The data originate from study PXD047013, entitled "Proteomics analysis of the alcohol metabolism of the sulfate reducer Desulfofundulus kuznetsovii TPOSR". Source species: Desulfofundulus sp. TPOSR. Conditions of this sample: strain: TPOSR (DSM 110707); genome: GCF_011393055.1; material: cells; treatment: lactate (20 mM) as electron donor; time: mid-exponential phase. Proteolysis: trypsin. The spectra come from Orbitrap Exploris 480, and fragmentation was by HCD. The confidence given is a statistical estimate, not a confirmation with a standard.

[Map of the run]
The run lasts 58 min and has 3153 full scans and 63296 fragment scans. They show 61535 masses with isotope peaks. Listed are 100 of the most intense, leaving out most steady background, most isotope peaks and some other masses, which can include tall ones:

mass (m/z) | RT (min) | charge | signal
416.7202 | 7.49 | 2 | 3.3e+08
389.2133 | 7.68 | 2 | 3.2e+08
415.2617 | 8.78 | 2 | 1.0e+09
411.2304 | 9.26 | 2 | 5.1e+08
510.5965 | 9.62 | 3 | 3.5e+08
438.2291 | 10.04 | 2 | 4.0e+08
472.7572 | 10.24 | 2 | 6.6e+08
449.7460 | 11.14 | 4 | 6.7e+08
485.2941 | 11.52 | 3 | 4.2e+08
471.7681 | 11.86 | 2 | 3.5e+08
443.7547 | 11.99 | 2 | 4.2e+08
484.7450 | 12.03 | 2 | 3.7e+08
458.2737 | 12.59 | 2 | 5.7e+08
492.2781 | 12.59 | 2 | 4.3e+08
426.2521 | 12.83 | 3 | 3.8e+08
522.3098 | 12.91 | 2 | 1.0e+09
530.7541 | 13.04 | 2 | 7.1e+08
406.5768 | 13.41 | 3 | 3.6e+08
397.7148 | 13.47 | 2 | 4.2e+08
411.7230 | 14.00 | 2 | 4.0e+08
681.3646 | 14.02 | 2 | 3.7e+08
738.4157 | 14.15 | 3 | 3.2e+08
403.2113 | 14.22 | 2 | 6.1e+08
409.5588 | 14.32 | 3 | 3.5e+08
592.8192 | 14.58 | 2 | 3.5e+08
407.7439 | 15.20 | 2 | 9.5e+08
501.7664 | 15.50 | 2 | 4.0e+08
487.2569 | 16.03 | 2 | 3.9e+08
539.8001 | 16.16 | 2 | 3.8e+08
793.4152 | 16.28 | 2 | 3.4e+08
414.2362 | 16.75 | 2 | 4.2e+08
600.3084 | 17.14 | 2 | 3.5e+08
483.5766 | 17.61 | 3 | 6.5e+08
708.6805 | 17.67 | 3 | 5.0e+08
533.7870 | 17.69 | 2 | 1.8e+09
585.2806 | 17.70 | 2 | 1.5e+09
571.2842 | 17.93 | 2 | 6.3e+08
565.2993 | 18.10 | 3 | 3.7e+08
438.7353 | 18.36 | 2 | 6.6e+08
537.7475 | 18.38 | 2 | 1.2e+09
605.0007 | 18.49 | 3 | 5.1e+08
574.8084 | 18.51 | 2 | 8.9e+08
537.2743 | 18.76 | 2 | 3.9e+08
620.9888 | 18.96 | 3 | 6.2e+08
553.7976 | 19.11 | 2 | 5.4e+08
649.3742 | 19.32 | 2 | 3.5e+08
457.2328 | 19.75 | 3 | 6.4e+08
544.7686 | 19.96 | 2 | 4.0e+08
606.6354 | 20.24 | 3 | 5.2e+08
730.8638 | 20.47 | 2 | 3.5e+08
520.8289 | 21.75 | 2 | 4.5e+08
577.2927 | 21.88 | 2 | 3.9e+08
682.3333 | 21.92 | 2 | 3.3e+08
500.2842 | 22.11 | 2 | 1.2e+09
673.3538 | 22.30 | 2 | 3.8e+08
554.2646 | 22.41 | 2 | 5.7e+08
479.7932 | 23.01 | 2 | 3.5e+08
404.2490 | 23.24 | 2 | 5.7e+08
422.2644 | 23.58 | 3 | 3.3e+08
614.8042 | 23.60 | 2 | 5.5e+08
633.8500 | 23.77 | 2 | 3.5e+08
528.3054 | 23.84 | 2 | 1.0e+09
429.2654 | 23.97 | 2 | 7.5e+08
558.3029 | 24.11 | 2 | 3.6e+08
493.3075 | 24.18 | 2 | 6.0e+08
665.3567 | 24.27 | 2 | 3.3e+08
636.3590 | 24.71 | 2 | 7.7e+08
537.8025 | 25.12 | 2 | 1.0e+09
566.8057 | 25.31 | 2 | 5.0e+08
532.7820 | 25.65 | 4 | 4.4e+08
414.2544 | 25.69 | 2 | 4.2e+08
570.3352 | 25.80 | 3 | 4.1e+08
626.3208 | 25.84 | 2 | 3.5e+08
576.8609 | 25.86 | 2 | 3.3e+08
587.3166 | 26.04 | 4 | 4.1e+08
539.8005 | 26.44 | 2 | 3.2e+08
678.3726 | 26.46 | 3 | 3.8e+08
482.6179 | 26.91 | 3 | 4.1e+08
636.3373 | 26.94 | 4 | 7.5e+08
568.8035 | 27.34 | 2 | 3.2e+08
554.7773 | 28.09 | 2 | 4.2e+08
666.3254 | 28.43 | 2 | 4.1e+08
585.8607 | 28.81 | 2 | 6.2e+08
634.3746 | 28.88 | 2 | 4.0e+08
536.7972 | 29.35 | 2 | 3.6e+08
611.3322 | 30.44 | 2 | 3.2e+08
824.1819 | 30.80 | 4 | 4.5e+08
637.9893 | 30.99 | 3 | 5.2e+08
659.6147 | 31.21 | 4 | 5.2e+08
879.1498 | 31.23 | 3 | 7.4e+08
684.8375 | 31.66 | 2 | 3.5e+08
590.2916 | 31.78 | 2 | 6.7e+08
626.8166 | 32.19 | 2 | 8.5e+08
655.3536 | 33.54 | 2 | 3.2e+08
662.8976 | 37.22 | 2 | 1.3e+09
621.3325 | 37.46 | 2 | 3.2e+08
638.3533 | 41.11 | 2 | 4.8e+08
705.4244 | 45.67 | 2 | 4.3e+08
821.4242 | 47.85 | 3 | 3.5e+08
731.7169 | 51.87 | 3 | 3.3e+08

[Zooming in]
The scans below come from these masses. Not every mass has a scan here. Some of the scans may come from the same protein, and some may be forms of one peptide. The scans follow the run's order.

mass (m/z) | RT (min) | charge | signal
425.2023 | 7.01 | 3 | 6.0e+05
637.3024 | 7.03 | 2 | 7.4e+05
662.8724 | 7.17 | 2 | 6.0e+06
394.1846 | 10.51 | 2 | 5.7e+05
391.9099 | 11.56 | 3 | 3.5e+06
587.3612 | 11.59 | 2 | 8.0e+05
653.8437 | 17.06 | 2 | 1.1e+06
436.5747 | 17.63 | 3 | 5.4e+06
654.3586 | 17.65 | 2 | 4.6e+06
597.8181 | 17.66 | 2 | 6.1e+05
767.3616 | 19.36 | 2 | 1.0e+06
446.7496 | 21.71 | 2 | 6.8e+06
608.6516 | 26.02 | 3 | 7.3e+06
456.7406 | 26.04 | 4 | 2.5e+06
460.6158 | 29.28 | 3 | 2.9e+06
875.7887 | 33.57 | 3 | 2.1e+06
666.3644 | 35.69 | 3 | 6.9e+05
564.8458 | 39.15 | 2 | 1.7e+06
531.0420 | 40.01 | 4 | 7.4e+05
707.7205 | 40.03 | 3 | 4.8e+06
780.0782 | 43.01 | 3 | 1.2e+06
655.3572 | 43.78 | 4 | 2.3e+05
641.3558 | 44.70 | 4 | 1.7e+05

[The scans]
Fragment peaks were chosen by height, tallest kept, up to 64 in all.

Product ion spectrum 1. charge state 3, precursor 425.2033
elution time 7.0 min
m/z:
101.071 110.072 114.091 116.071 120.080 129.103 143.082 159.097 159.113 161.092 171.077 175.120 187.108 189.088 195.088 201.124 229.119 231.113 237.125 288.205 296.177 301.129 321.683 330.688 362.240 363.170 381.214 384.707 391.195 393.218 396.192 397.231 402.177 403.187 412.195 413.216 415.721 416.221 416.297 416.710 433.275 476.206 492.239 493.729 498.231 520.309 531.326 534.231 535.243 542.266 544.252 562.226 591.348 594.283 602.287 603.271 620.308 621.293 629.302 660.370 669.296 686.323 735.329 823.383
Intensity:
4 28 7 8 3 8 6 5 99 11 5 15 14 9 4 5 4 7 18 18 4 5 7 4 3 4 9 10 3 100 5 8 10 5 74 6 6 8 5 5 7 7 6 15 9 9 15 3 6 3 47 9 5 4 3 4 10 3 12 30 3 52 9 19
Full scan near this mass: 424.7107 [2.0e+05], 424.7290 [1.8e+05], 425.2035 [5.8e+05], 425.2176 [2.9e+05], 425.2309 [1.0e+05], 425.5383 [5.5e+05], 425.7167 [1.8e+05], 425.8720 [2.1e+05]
Assignment: SVTYHGSEHTR
ID confidence: 99%
Other contenders: nothing close
Source protein: HD domain-containing protein (SAMN02745219_02159, A0A1M6I0J0, Desulfofundulus thermosubterraneus)
Explained peaks: 110.072 [H immonium]; 159.113 [a2]; 175.120 [y1]; 187.108 [b2]; 195.088 [HG internal]; 201.124 [VT internal]; 301.129 [YH internal]; 363.170 [y9^3]; 396.192 [y10^3]; 402.177 [TYH internal]; 403.187 [y7-H2O^2]; 412.195 [y7^2]; 493.729 [y8^2]; 535.243 [y9-H2O^2]; 542.266 [y4]; 544.252 [y9^2]; 629.302 [y5]; 669.296 [y6-NH3]; 686.323 [y6]; 823.383 [y7]

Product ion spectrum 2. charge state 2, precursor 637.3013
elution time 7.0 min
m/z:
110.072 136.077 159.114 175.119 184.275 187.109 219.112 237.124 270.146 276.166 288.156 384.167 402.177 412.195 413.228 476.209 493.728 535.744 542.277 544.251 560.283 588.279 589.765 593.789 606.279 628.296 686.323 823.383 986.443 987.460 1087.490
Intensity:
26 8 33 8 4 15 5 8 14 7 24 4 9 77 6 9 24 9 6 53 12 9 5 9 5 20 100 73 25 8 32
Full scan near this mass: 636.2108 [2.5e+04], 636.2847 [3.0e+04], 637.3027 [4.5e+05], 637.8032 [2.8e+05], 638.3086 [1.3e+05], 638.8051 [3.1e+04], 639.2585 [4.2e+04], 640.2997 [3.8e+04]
Same neutral mass as scan 1, in a different charge state and at about the same time. Shared peaks include that scan's b2, y1, y6, y7, y7^2, y8^2 and y9^2.
Assignment: SVTYHGSEHTR
ID confidence: 99%
Other contenders: nothing close
Source protein: HD domain-containing protein (SAMN02745219_02159, A0A1M6I0J0, Desulfofundulus thermosubterraneus)
Explained peaks: 110.072 [H immonium]; 136.077 [Y immonium]; 159.114 [a2]; 175.119 [y1]; 187.109 [b2]; 270.146 [b3-H2O]; 276.166 [y2]; 288.156 [b3]; 384.167 [TYH-H2O internal]; 402.177 [TYH internal]; 412.195 [y7^2]; 413.228 [y3]; 493.728 [y8^2]; 535.744 [y9-NH3^2]; 544.251 [y9^2]; 560.283 [a5]; 588.279 [b5]; 593.789 [y10^2]; 628.296 [precursor-H2O^2]; 686.323 [y6]; 823.383 [y7]; 986.443 [y8]; 1087.490 [y9]

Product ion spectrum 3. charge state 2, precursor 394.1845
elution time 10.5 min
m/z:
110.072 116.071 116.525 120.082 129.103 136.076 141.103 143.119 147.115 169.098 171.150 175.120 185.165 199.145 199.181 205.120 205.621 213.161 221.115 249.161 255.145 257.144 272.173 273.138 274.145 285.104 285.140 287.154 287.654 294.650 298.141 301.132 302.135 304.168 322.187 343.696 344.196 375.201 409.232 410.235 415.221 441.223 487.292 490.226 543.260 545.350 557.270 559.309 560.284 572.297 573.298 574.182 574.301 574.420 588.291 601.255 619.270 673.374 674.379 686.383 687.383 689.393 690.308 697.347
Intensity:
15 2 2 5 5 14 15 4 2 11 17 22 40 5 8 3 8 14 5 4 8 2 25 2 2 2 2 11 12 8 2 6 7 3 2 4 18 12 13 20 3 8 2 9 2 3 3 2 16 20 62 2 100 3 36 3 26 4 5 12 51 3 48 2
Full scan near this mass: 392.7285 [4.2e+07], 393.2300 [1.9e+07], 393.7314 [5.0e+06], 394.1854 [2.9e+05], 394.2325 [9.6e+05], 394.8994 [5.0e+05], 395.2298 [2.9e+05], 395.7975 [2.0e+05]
Assignment: PAEDAER
ID confidence: 99%
Other contenders: nothing close
Source protein: AAA family ATPase (GFC01_00425, A0A6N7IMD9, Desulfofundulus thermobenzoicus)
Explained peaks: 141.103 [a2]; 169.098 [b2]; 175.120 [y1]; 298.141 [b3]; 301.132 [y5-H2O^2]; 375.201 [y3]; 490.226 [y4]; 601.255 [y5-H2O]; 619.270 [y5]; 690.308 [y6]

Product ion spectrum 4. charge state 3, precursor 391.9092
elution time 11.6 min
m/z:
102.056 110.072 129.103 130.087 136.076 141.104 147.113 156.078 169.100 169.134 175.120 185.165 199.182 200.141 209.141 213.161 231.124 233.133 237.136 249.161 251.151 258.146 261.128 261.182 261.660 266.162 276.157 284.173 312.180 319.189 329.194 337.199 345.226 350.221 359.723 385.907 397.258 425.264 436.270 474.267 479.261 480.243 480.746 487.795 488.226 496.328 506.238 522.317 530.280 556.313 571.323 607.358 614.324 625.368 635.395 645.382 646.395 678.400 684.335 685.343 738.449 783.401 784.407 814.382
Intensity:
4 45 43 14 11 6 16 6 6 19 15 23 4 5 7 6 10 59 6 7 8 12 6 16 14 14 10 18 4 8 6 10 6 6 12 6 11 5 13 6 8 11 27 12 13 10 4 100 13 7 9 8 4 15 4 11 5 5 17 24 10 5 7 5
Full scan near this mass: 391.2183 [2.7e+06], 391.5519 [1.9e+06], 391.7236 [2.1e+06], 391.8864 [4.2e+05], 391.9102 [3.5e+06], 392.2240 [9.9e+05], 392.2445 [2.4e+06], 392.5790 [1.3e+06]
Assignment: AKHVLEVLHK
ID confidence: 99%
Other contenders: nothing close
Source protein: Uncharacterized protein (SAMN02745219_02334, A0A1M6II45, Desulfofundulus thermosubterraneus)
Explained peaks: 102.056 [E immonium]; 110.072 [H immonium]; 129.103 [y1-H2O]; 130.087 [y1-NH3]; 147.113 [y1]; 200.141 [b2]; 266.162 [y2-H2O]; 284.173 [y2]; 319.189 [b3-H2O]; 337.199 [b3]; 350.221 [HVL internal]; 385.907 [precursor-H2O^3]; 397.258 [y3]; 436.270 [b4]; 479.261 [HVLE internal]; 487.795 [y8^2]; 496.328 [y4]; 607.358 [y5-H2O]; 625.368 [y5]; 678.400 [b6]; 738.449 [y6]

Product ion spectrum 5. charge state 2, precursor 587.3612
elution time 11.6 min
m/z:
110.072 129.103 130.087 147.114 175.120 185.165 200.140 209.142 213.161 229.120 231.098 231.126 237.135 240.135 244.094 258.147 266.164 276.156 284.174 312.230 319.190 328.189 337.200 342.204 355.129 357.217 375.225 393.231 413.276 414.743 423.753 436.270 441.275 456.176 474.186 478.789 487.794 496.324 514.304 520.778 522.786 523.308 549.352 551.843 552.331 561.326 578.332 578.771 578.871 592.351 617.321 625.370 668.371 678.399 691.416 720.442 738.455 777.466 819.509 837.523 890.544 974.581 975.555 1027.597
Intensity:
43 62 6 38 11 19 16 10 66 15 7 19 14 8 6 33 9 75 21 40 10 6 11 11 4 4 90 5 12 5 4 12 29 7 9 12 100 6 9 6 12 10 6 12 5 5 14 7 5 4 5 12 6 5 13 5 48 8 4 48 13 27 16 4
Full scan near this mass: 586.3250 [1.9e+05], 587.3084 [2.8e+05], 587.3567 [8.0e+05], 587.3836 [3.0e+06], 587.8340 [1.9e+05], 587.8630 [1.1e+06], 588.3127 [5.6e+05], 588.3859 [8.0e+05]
Same neutral mass as scan 4, in a different charge state and at about the same time. The peaks in common include that scan's b4, b6, y1, y2, y4, y5, y6 and y8^2.
Assignment: AKHVLEVLHK
ID confidence: 99%
Other contenders: nothing close
Source protein: Uncharacterized protein (SAMN02745219_02334, A0A1M6II45, Desulfofundulus thermosubterraneus)
Explained peaks: 110.072 [H immonium]; 129.103 [y1-H2O]; 130.087 [y1-NH3]; 147.114 [y1]; 185.165 [VL-CO internal]; 200.140 [b2]; 209.142 [HV-CO internal]; 213.161 [VL internal]; 229.120 [EV internal]; 237.135 [HV internal]; 266.164 [y2-H2O]; 284.174 [y2]; 319.190 [b3-H2O]; 337.200 [b3]; 342.204 [VLE internal]; 436.270 [b4]; 441.275 [VLEV internal]; 478.789 [y8-H2O^2]; 487.794 [y8^2]; 496.324 [y4]; 514.304 [b9^2]; 549.352 [b5]; 551.843 [y9^2]; 625.370 [y5]; 678.399 [b6]; 720.442 [y6-H2O]; 738.455 [y6]; 777.466 [b7]; 819.509 [y7-H2O]; 837.523 [y7]; 890.544 [b8]; 974.581 [y8]; 1027.597 [b9]

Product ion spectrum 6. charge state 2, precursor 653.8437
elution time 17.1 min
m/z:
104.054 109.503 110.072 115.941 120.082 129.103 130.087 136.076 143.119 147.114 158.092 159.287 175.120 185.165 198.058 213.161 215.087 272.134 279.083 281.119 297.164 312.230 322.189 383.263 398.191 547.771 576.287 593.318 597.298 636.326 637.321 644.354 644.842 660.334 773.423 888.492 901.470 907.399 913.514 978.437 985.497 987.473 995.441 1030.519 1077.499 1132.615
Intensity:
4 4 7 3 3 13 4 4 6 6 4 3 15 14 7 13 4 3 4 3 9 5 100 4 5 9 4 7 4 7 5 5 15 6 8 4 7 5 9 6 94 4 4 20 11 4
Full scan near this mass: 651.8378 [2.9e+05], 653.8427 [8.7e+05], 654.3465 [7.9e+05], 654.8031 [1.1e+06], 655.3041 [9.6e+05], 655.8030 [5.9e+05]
Assignment: IVVAESDRDFR
ID confidence: 99%
Other contenders: nothing close
Source protein: Stage 0 sporulation protein A homolog (SAMN02745219_02630, A0A1M6JK76, Desulfofundulus thermosubterraneus)
Explained peaks: 120.082 [F immonium]; 158.092 [y1-NH3]; 175.120 [y1]; 185.165 [a2]; 213.161 [b2]; 272.134 [DR internal]; 312.230 [b3]; 322.189 [y2]; 383.263 [b4]; 398.191 [y6^2]; 547.771 [y9^2]; 576.287 [y4-NH3]; 593.318 [y4]; 597.298 [y10^2]; 644.842 [precursor-H2O^2]; 907.399 [y7-NH3]; 978.437 [y8-NH3]; 985.497 [b9]; 1077.499 [y9-NH3]

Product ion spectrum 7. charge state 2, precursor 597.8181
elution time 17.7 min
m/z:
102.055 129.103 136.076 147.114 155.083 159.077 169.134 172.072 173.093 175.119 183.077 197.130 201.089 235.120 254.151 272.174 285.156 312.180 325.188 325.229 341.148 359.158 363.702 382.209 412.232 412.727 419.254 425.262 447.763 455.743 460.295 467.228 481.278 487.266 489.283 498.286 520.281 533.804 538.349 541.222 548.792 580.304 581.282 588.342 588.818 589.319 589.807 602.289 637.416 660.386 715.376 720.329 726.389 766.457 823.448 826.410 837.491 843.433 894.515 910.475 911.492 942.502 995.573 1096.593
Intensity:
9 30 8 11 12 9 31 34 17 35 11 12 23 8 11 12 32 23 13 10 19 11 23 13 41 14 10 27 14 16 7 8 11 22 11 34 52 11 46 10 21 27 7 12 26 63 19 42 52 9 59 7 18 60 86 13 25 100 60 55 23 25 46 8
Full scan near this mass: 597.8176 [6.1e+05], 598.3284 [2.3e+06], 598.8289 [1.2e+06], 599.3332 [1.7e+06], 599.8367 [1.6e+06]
Assignment: NGLSPHEITAR
ID confidence: 99%
Other contenders: nothing close
Source protein: Branched-chain amino acid transport system ATP-binding protein (SAMN02745219_00109, A0A1M6AEB3, Desulfofundulus thermosubterraneus)
Explained peaks: 102.055 [E immonium]; 172.072 [b2]; 175.119 [y1]; 285.156 [b3]; 363.702 [y6^2]; 412.232 [y7^2]; 455.743 [y8^2]; 460.295 [y4]; 588.818 [precursor-H2O^2]; 589.319 [y5]; 726.389 [y6]; 823.448 [y7]; 910.475 [y8]

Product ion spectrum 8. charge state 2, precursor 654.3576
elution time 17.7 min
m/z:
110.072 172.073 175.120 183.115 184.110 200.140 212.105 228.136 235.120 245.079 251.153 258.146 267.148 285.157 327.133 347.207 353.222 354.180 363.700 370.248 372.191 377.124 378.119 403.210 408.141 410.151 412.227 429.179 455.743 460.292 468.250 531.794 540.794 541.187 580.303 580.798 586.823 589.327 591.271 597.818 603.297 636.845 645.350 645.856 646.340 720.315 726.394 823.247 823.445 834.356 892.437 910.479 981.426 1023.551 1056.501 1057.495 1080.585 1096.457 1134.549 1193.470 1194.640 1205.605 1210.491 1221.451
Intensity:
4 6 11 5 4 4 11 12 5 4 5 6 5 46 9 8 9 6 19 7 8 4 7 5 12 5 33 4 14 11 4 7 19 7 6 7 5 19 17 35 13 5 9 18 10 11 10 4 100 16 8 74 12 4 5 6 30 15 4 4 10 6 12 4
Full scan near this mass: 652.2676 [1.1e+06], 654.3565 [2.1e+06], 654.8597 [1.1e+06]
Compared with scan 7, the neutral mass is about 113.08 Da heavier. The peaks in common include that scan's y4, y5, y6, y6^2, y7, y7^2, y8 and y8^2. Moved by the same mass: that scan's b2 to 285.157 (b3 here).
Assignment: INGLSPHEITAR
ID confidence: 99%
Other contenders: nothing close
Source protein: Branched-chain amino acid transport system ATP-binding protein (SAMN02745219_00109, A0A1M6AEB3, Desulfofundulus thermosubterraneus)
Explained peaks: 110.072 [H immonium]; 172.073 [NG internal]; 175.120 [y1]; 200.140 [a2]; 228.136 [b2]; 235.120 [PH internal]; 258.146 [GLS internal]; 267.148 [b3-H2O]; 285.157 [b3]; 347.207 [y3]; 363.700 [y6^2]; 372.191 [NGLS internal]; 412.227 [y7^2]; 455.743 [y8^2]; 460.292 [y4]; 468.250 [b5-NH3]; 531.794 [y10-H2O^2]; 540.794 [y10^2]; 589.327 [y5]; 597.818 [y11^2]; 645.350 [precursor-H2O^2]; 726.394 [y6]; 823.445 [y7]; 910.479 [y8]; 1080.585 [y10]; 1194.640 [y11]

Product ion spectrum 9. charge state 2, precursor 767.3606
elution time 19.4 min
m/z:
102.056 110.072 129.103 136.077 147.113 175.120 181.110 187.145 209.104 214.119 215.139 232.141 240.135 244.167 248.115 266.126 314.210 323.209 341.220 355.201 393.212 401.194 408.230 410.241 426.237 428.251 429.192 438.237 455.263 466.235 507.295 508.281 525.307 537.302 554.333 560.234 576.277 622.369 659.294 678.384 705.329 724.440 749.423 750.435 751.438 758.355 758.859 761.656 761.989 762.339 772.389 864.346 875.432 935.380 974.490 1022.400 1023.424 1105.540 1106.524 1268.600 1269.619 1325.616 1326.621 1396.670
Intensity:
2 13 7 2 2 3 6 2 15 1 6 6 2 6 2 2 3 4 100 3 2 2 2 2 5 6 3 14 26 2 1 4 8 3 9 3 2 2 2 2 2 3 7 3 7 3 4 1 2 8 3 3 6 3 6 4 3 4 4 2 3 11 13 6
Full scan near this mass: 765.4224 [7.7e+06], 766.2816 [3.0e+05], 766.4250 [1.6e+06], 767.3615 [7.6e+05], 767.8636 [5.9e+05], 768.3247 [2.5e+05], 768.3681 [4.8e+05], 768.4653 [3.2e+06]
Assignment: HAGYMVIGETQDGR
ID confidence: 99%
Other contenders: nothing close
Source protein: Stage 0 sporulation protein A homolog (SAMN02745219_02630, A0A1M6JK76, Desulfofundulus thermosubterraneus)
Explained peaks: 102.056 [E immonium]; 110.072 [H immonium]; 136.077 [Y immonium]; 175.120 [y1]; 181.110 [a2]; 209.104 [b2]; 232.141 [y2]; 248.115 [b3-H2O]; 266.126 [b3]; 401.194 [a4]; 429.192 [b4]; 560.234 [b5]; 576.277 [y5]; 659.294 [b6]; 705.329 [y6]; 758.355 [precursor-H2O^2]; 758.859 [precursor-NH3^2]; 762.339 [y7]; 772.389 [b7]; 875.432 [y8]; 974.490 [y9]; 1105.540 [y10]; 1268.600 [y11]; 1325.616 [y12]; 1326.621 [y12 isotope]; 1396.670 [y13]

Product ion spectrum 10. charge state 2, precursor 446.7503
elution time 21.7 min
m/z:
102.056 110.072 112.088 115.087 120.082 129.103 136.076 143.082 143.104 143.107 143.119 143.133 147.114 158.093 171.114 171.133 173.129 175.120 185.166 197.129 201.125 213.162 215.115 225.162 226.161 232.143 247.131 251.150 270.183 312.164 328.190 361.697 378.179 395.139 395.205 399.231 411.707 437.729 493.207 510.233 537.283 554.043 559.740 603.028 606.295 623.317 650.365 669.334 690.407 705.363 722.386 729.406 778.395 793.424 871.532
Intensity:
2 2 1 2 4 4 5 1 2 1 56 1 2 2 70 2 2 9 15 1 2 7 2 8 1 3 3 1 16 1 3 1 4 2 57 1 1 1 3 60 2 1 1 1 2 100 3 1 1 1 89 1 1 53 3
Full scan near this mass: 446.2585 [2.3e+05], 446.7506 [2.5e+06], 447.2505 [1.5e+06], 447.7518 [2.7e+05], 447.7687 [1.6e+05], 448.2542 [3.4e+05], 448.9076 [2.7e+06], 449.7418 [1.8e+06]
Assignment: VAVLDYGR
ID confidence: 99%
Other contenders: nothing close
Source protein: Branched-chain amino acid transport system ATP-binding protein (SAMN02745219_00109, A0A1M6AEB3, Desulfofundulus thermosubterraneus)
Explained peaks: 112.088 [R-NH3 immonium]; 136.076 [Y immonium]; 143.119 [a2]; 158.093 [y1-NH3]; 171.114 [b2]; 175.120 [y1]; 185.166 [VL-CO internal]; 213.162 [VL internal]; 215.115 [y2-NH3]; 232.143 [y2]; 270.183 [b3]; 312.164 [y5^2]; 328.190 [VLD internal]; 361.697 [y6^2]; 378.179 [y3-NH3]; 395.205 [y3]; 493.207 [y4-NH3]; 510.233 [y4]; 606.295 [y5-NH3]; 623.317 [y5]; 705.363 [y6-NH3]; 722.386 [y6]; 793.424 [y7]

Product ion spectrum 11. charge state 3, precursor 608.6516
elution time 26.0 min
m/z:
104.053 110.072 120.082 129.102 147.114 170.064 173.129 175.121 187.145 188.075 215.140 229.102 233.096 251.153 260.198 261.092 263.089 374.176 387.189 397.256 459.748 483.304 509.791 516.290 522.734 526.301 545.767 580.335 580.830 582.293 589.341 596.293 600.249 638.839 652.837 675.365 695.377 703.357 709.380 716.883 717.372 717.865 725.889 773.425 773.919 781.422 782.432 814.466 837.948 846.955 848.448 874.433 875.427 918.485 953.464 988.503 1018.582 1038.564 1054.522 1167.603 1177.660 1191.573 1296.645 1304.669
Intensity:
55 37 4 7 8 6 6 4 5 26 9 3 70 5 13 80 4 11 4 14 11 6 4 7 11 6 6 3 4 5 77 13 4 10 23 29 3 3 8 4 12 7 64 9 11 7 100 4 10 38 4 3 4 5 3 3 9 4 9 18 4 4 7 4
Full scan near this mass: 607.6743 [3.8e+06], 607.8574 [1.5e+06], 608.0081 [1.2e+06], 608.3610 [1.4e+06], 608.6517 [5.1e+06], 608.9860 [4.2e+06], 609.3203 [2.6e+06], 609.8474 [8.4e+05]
Assignment: MELTGDPDRALVEHLK
ID confidence: 99%
Other contenders: nothing close
Source protein: Uncharacterized protein (SAMN02745219_02334, A0A1M6II45, Desulfofundulus thermosubterraneus)
Explained peaks: 104.053 [M immonium]; 110.072 [H immonium]; 129.102 [y1-H2O]; 147.114 [y1]; 187.145 [LT-CO internal]; 215.140 [LT internal]; 233.096 [a2]; 251.153 [HL internal]; 260.198 [y2]; 261.092 [b2]; 374.176 [b3]; 387.189 [LTGD internal]; 397.256 [y3]; 483.304 [y8^2]; 526.301 [y4]; 580.335 [y10-H2O^2]; 580.830 [y10-NH3^2]; 589.341 [y10^2]; 675.365 [y12^2]; 716.883 [y13-H2O^2]; 717.372 [y13-NH3^2]; 725.889 [y13^2]; 773.425 [y14-H2O^2]; 773.919 [y14-NH3^2]; 782.432 [y14^2]; 837.948 [y15-H2O^2]; 846.955 [y15^2]

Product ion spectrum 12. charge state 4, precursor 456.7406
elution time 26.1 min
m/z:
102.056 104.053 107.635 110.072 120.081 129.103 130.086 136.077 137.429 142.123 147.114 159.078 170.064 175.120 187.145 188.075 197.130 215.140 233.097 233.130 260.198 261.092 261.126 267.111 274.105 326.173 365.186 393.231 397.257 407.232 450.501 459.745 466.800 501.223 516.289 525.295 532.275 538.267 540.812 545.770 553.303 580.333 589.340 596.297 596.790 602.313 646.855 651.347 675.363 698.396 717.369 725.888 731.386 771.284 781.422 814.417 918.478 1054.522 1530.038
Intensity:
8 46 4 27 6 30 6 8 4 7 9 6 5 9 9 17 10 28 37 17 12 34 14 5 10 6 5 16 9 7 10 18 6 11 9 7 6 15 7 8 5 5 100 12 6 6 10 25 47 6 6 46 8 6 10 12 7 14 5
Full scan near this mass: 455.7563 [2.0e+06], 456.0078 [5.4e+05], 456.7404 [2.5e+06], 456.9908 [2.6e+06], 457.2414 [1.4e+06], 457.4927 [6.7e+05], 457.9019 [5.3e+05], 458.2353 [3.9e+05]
Same neutral mass as scan 11, in a different charge state and at about the same time. The peaks in common include scan 11's b2, y1, y2, y3, y10^2, y12^2 and y13^2.
Assignment: MELTGDPDRALVEHLK
ID confidence: 99%
Other contenders: nothing close
Source protein: Uncharacterized protein (SAMN02745219_02334, A0A1M6II45, Desulfofundulus thermosubterraneus)
Explained peaks: 102.056 [E immonium]; 104.053 [M immonium]; 110.072 [H immonium]; 129.103 [y1-H2O]; 130.086 [y1-NH3]; 147.114 [y1]; 159.078 [TG internal]; 187.145 [LT-CO internal]; 197.130 [LT-H2O internal]; 215.140 [LT internal]; 233.097 [a2]; 260.198 [y2]; 261.092 [b2]; 267.111 [EH internal]; 274.105 [TGD internal]; 393.231 [y10^3]; 397.257 [y3]; 540.812 [y9^2]; 580.333 [y10-H2O^2]; 589.340 [y10^2]; 646.855 [y11^2]; 675.363 [y12^2]; 717.369 [y13-NH3^2]; 725.888 [y13^2]

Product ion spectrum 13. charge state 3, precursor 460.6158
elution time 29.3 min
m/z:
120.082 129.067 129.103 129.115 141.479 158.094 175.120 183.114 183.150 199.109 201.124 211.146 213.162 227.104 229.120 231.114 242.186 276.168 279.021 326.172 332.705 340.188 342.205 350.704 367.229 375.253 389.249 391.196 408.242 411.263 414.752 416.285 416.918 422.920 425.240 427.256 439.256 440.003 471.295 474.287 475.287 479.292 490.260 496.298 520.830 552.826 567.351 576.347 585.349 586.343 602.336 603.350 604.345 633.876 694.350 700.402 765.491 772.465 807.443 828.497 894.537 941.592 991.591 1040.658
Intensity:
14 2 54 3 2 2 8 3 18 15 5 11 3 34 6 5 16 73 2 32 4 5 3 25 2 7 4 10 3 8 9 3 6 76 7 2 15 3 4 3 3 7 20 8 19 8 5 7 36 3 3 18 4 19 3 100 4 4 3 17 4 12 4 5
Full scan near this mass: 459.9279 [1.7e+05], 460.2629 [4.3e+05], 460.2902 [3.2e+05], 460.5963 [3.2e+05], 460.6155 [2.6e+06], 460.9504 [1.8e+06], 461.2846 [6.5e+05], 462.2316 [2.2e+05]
Assignment: LPEVLKPLVDTR
ID confidence: 99%
Other contenders: nothing close
Source protein: HD domain-containing protein (SAMN02745219_02159, A0A1M6I0J0, Desulfofundulus thermosubterraneus)
Explained peaks: 129.115 [R immonium]; 158.094 [y1-NH3]; 175.120 [y1]; 183.150 [a2]; 199.109 [PE-CO internal]; 201.124 [EV-CO internal]; 211.146 [b2]; 213.162 [VL internal]; 227.104 [PE internal]; 229.120 [EV internal]; 242.186 [LK internal]; 276.168 [y2]; 326.172 [PEV internal]; 340.188 [b3]; 342.205 [EVL internal]; 350.704 [y6^2]; 389.249 [b7^2]; 391.196 [y3]; 411.263 [a4]; 414.752 [y7^2]; 422.920 [y11^3]; 425.240 [PLVD internal]; 439.256 [b4]; 471.295 [y8^2]; 490.260 [y4]; 520.830 [y9^2]; 567.351 [PEVLK internal]; 576.347 [y10-H2O^2]; 585.349 [y10^2]; 603.350 [y5]; 633.876 [y11^2]; 700.402 [y6]; 828.497 [y7]; 941.592 [y8]; 1040.658 [y9]

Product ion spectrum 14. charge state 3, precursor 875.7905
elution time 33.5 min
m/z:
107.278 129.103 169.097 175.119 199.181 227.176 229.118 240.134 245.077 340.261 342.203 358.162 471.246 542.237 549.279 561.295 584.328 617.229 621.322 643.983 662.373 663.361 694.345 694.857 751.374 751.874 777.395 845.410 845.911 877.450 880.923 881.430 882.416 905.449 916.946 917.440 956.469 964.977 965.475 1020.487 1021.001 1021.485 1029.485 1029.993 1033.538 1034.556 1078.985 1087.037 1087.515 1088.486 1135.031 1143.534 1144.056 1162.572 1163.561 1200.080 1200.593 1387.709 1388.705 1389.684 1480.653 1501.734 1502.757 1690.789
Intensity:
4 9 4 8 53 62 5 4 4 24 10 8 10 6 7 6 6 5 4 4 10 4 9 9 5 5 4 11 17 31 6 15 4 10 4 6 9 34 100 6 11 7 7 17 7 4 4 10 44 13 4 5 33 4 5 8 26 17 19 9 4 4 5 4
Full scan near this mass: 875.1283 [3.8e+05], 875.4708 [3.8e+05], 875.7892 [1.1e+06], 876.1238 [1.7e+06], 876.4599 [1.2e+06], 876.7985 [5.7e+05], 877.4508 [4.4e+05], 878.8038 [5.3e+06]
Assignment: IILLDEPAAGMNPQEKQDLSGMVR
ID confidence: 99%
Other contenders: nothing close
Source protein: Branched-chain amino acid transport system ATP-binding protein (SAMN02745219_00109, A0A1M6AEB3, Desulfofundulus thermosubterraneus)
Explained peaks: 175.119 [y1]; 199.181 [a2]; 227.176 [b2]; 240.134 [PAA internal]; 340.261 [b3]; 342.203 [LLD internal]; 358.162 [LDE internal]; 471.246 [LLDE internal]; 542.237 [PAAGMN internal]; 549.279 [y5]; 662.373 [y6]; 694.345 [y12^2]; 751.374 [y13^2]; 751.874 [y13^2 isotope]; 777.395 [y7]; 845.410 [y15^2]; 845.911 [y15^2 isotope]; 880.923 [y16^2]; 905.449 [y8]; 956.469 [y18-NH3^2]; 964.977 [y18^2]; 1020.487 [y19-H2O^2]; 1029.485 [y19^2]; 1029.993 [y19^2 isotope]; 1033.538 [y9]; 1135.031 [y21-NH3^2]; 1143.534 [y21^2]; 1162.572 [y10]; 1200.080 [y22^2]; 1387.709 [y12]; 1388.705 [y12 isotope]; 1501.734 [y13]

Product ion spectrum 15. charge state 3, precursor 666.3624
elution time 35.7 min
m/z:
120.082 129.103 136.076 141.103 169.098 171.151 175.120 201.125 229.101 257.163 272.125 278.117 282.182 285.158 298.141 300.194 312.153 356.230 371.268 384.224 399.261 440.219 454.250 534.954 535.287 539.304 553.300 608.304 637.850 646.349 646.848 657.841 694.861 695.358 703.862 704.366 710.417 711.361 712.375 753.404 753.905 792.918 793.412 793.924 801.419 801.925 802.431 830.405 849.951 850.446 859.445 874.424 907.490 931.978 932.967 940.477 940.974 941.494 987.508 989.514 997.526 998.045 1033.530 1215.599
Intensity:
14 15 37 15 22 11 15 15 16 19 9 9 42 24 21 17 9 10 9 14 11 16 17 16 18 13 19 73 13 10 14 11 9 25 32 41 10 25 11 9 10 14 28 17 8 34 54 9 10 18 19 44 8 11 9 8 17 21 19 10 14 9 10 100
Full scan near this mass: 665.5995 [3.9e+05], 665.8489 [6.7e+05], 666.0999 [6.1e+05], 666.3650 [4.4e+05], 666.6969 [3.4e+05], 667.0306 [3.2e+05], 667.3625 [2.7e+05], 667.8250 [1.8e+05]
Assignment: LSVVVAGGVPMIYGDLGHGR
ID confidence: 99%
Other contenders: nothing close
Source protein: AAA family ATPase (GFC01_00425, A0A6N7IMD9, Desulfofundulus thermobenzoicus)
Explained peaks: 136.076 [Y immonium]; 175.120 [y1]; 201.125 [b2]; 282.182 [b3-H2O]; 285.158 [VAGG internal]; 300.194 [b3]; 371.268 [a4]; 399.261 [b4]; 539.304 [y5]; 608.304 [y11^2]; 657.841 [y12^2]; 711.361 [y7]; 874.424 [y8]; 987.508 [y9]; 1215.599 [y11]

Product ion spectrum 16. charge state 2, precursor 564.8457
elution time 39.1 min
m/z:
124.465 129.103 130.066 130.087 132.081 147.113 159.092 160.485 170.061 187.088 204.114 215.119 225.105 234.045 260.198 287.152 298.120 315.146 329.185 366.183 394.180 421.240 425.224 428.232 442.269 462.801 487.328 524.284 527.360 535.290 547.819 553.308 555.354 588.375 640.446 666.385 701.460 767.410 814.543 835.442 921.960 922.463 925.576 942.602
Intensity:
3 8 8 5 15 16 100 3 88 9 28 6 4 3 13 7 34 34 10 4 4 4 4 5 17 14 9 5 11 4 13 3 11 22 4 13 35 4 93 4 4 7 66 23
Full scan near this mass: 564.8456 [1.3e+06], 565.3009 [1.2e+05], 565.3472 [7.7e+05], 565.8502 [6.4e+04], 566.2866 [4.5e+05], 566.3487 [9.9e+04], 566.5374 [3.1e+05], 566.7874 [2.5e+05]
Assignment: WQLLTNIIK
ID confidence: 99%
Other contenders: nothing close
Source protein: HD domain-containing protein (SAMN02745219_02159, A0A1M6I0J0, Desulfofundulus thermosubterraneus)
Explained peaks: 129.103 [y1-H2O]; 130.087 [y1-NH3]; 147.113 [y1]; 159.092 [W immonium]; 260.198 [y2]; 287.152 [a2]; 298.120 [b2-NH3]; 315.146 [b2]; 329.185 [LTN internal]; 428.232 [b3]; 442.269 [LLTN internal]; 462.801 [y8-H2O^2]; 487.328 [y4]; 588.375 [y5]; 701.460 [y6]; 814.543 [y7]; 925.576 [y8-NH3]; 942.602 [y8]

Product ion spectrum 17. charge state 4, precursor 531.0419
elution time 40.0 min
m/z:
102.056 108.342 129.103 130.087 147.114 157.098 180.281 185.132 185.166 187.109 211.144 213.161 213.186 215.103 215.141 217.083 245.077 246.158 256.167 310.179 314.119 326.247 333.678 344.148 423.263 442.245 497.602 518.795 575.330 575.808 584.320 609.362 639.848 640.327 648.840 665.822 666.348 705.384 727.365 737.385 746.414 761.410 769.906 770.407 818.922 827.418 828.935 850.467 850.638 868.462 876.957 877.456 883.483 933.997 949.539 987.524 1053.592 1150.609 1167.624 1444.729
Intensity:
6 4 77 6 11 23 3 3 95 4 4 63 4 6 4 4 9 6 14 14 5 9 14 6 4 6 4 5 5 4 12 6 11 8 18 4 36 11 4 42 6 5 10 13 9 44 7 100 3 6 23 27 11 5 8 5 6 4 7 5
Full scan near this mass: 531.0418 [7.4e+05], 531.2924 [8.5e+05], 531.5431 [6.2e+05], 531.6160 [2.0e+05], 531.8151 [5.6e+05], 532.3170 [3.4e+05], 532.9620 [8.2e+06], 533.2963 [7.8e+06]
Assignment: GVVLVDEIENGLHHSVLYK
ID confidence: 99%
Other contenders: nothing close
Source protein: AAA family ATPase (GFC01_00425, A0A6N7IMD9, Desulfofundulus thermobenzoicus)
Explained peaks: 102.056 [E immonium]; 129.103 [a2]; 130.087 [y1-NH3]; 147.114 [y1]; 157.098 [b2]; 256.167 [b3]; 310.179 [y2]; 344.148 [VDE internal]; 423.263 [y3]; 442.245 [y7^2]; 575.808 [y10-NH3^2]; 584.320 [y10^2]; 609.362 [y5]; 640.327 [y11-NH3^2]; 648.840 [y11^2]; 705.384 [y12^2]; 746.414 [y6]; 769.906 [y13^2]; 770.407 [y13^2 isotope]; 827.418 [y14^2]; 876.957 [y15^2]; 877.456 [y15^2 isotope]; 883.483 [y7]; 1053.592 [y9]; 1150.609 [y10-NH3]; 1167.624 [y10]

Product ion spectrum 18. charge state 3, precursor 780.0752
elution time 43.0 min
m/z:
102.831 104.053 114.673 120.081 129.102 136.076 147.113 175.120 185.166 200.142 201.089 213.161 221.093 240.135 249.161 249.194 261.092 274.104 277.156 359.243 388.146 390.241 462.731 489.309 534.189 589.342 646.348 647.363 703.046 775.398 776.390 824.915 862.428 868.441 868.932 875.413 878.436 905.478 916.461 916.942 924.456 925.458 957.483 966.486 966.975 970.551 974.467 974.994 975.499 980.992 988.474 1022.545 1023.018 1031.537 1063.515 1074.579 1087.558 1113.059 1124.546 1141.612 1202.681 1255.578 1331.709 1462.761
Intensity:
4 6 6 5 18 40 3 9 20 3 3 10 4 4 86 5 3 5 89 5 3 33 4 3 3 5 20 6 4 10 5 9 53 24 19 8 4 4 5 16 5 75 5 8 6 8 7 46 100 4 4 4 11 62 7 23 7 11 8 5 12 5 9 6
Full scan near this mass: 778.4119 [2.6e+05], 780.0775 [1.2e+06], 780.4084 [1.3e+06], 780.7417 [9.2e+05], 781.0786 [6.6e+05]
Assignment: LYLVNSGEMEKVISEGTELAR
ID confidence: 99%
Other contenders: nothing close
Source protein: Histidine kinase-like ATPase domain-containing protein (SAMN02745219_03304, A0A1M6M227, Desulfofundulus thermosubterraneus)
Explained peaks: 104.053 [M immonium]; 136.076 [Y immonium]; 175.120 [y1]; 185.166 [LV-CO internal]; 213.161 [LV internal]; 249.161 [a2]; 261.092 [EM internal]; 274.104 [SGE internal]; 277.156 [b2]; 359.243 [y3]; 388.146 [NSGE internal]; 390.241 [b3]; 489.309 [b4]; 589.342 [y5]; 646.348 [y6]; 775.398 [y7]; 824.915 [y15^2]; 862.428 [y8]; 868.441 [y16^2]; 916.461 [y17-H2O^2]; 925.458 [y17^2]; 966.486 [y18-NH3^2]; 974.994 [y18^2]; 975.499 [y9]; 1023.018 [y19-NH3^2]; 1031.537 [y19^2]; 1074.579 [y10]; 1113.059 [y20^2]; 1202.681 [y11]; 1331.709 [y12]; 1462.761 [y13]

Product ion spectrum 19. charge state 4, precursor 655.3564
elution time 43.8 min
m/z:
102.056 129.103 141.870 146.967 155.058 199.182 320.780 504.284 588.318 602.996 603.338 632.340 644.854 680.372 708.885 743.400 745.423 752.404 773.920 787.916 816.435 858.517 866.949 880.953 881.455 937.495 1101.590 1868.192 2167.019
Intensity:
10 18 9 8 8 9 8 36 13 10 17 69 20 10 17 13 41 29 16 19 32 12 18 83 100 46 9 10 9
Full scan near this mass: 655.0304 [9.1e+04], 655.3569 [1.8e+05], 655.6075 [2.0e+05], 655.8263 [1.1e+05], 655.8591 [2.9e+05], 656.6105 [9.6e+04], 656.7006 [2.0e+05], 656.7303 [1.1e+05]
Assignment: RLSREEYQLLAGSAGELIQEISR
ID confidence: 99%
Other contenders: nothing close
Source protein: Histidine kinase-like ATPase domain-containing protein (SAMN02745219_03304, A0A1M6M227, Desulfofundulus thermosubterraneus)
Explained peaks: 102.056 [E immonium]; 504.284 [y4]; 588.318 [b9^2]; 632.340 [y5]; 644.854 [b10^2]; 680.372 [b11^2]; 708.885 [b12^2]; 743.400 [b13-H2O^2]; 745.423 [y6]; 752.404 [b13^2]; 787.916 [b14^2]; 816.435 [b15^2]; 858.517 [y7]; 880.953 [b16^2]; 881.455 [b16^2 isotope]; 937.495 [b17^2]

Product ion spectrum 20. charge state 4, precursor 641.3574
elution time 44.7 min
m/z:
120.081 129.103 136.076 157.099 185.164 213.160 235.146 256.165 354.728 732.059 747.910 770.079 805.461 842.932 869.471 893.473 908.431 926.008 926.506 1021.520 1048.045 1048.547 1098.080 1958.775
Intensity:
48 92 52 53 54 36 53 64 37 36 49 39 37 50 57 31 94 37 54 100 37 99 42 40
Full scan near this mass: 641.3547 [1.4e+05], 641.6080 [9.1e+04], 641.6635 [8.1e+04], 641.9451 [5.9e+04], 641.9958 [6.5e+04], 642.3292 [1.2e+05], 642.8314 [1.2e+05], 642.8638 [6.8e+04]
Compared with scan 17, this peptide measures about 441.26 Da heavier. Recurring here: that scan's b2 and b3. Shifted by that mass, divided by the ion's charge: that scan's y11^2 to 869.471 (y14^2 here), y12^2 to 926.008 (y15^2 here), y14^2 to 1048.045 (y17^2 here).
Assignment: GVVLVDEIENGLHHSVLYKVWR
ID confidence: 90%
Other contenders: nothing close
Source protein: AAA family ATPase (GFC01_00425, A0A6N7IMD9, Desulfofundulus thermobenzoicus)
Explained peaks: 129.103 [a2]; 136.076 [Y immonium]; 157.099 [b2]; 256.165 [b3]; 732.059 [y18^3]; 747.910 [y12^2]; 869.471 [y14^2]; 926.008 [y15^2]; 926.506 [y15^2 isotope]; 1048.045 [y17^2]

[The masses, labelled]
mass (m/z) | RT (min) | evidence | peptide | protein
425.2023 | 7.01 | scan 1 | SVTYHGSEHTR | HD domain-containing protein (A0A1M6I0J0)
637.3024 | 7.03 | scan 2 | SVTYHGSEHTR | HD domain-containing protein (A0A1M6I0J0)
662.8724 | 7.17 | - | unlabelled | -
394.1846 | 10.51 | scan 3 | PAEDAER | AAA family ATPase (A0A6N7IMD9)
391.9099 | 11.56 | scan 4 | AKHVLEVLHK | Uncharacterized protein (A0A1M6II45)
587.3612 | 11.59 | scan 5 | AKHVLEVLHK | Uncharacterized protein (A0A1M6II45)
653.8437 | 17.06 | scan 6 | IVVAESDRDFR | Stage 0 sporulation protein A homolog (A0A1M6JK76)
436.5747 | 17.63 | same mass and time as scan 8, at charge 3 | INGLSPHEITAR | Branched-chain amino acid transport system ATP-binding protein (A0A1M6AEB3)
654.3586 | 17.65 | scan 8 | INGLSPHEITAR | Branched-chain amino acid transport system ATP-binding protein (A0A1M6AEB3)
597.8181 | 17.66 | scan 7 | NGLSPHEITAR | Branched-chain amino acid transport system ATP-binding protein (A0A1M6AEB3)
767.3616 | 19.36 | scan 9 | HAGYMVIGETQDGR | Stage 0 sporulation protein A homolog (A0A1M6JK76)
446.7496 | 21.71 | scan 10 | VAVLDYGR | Branched-chain amino acid transport system ATP-binding protein (A0A1M6AEB3)
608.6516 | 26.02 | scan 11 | MELTGDPDRALVEHLK | Uncharacterized protein (A0A1M6II45)
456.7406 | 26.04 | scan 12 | MELTGDPDRALVEHLK | Uncharacterized protein (A0A1M6II45)
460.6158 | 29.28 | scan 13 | LPEVLKPLVDTR | HD domain-containing protein (A0A1M6I0J0)
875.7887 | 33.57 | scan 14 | IILLDEPAAGMNPQEKQDLSGMVR | Branched-chain amino acid transport system ATP-binding protein (A0A1M6AEB3)
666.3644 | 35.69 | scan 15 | LSVVVAGGVPMIYGDLGHGR | AAA family ATPase (A0A6N7IMD9)
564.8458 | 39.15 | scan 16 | WQLLTNIIK | HD domain-containing protein (A0A1M6I0J0)
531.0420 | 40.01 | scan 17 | GVVLVDEIENGLHHSVLYK | AAA family ATPase (A0A6N7IMD9)
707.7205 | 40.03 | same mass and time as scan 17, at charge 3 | GVVLVDEIENGLHHSVLYK | AAA family ATPase (A0A6N7IMD9)
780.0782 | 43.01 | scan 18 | LYLVNSGEMEKVISEGTELAR | Histidine kinase-like ATPase domain-containing protein (A0A1M6M227)
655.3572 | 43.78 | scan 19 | RLSREEYQLLAGSAGELIQEISR | Histidine kinase-like ATPase domain-containing protein (A0A1M6M227)
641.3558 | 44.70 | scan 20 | GVVLVDEIENGLHHSVLYKVWR | AAA family ATPase (A0A6N7IMD9)

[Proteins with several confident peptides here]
- Scans 1, 2, 13 and 16: 3 peptides of HD domain-containing protein (SAMN02745219_02159, A0A1M6I0J0, Desulfofundulus thermosubterraneus). These scans cover residues 12-23, 38-48 and 147-155 of its 174 residues.
- Scans 3, 15, 17 and 20: 4 peptides of AAA family ATPase (GFC01_00425, A0A6N7IMD9, Desulfofundulus thermobenzoicus). These scans cover residues 193-199, 226-245 and 272-293 of its 364 residues.
- Scans 4, 5, 11 and 12: 2 peptides of Uncharacterized protein (SAMN02745219_02334, A0A1M6II45, Desulfofundulus thermosubterraneus). These scans cover residues 38-53 and 91-100 of its 114 residues.
- Scans 6 and 9: 2 peptides of Stage 0 sporulation protein A homolog (SAMN02745219_02630, A0A1M6JK76, Desulfofundulus thermosubterraneus). These scans cover residues 6-16 and 25-38 of its 191 residues.
- Scans 7, 8, 10 and 14: 4 peptides of Branched-chain amino acid transport system ATP-binding protein (SAMN02745219_00109, A0A1M6AEB3, Desulfofundulus thermosubterraneus). These scans cover residues 68-79, 173-196 and 222-229 of its 254 residues.
- Scans 18 and 19: 2 peptides of Histidine kinase-like ATPase domain-containing protein (SAMN02745219_03304, A0A1M6M227, Desulfofundulus thermosubterraneus). These scans cover residues 112-134 and 266-286 of its 414 residues.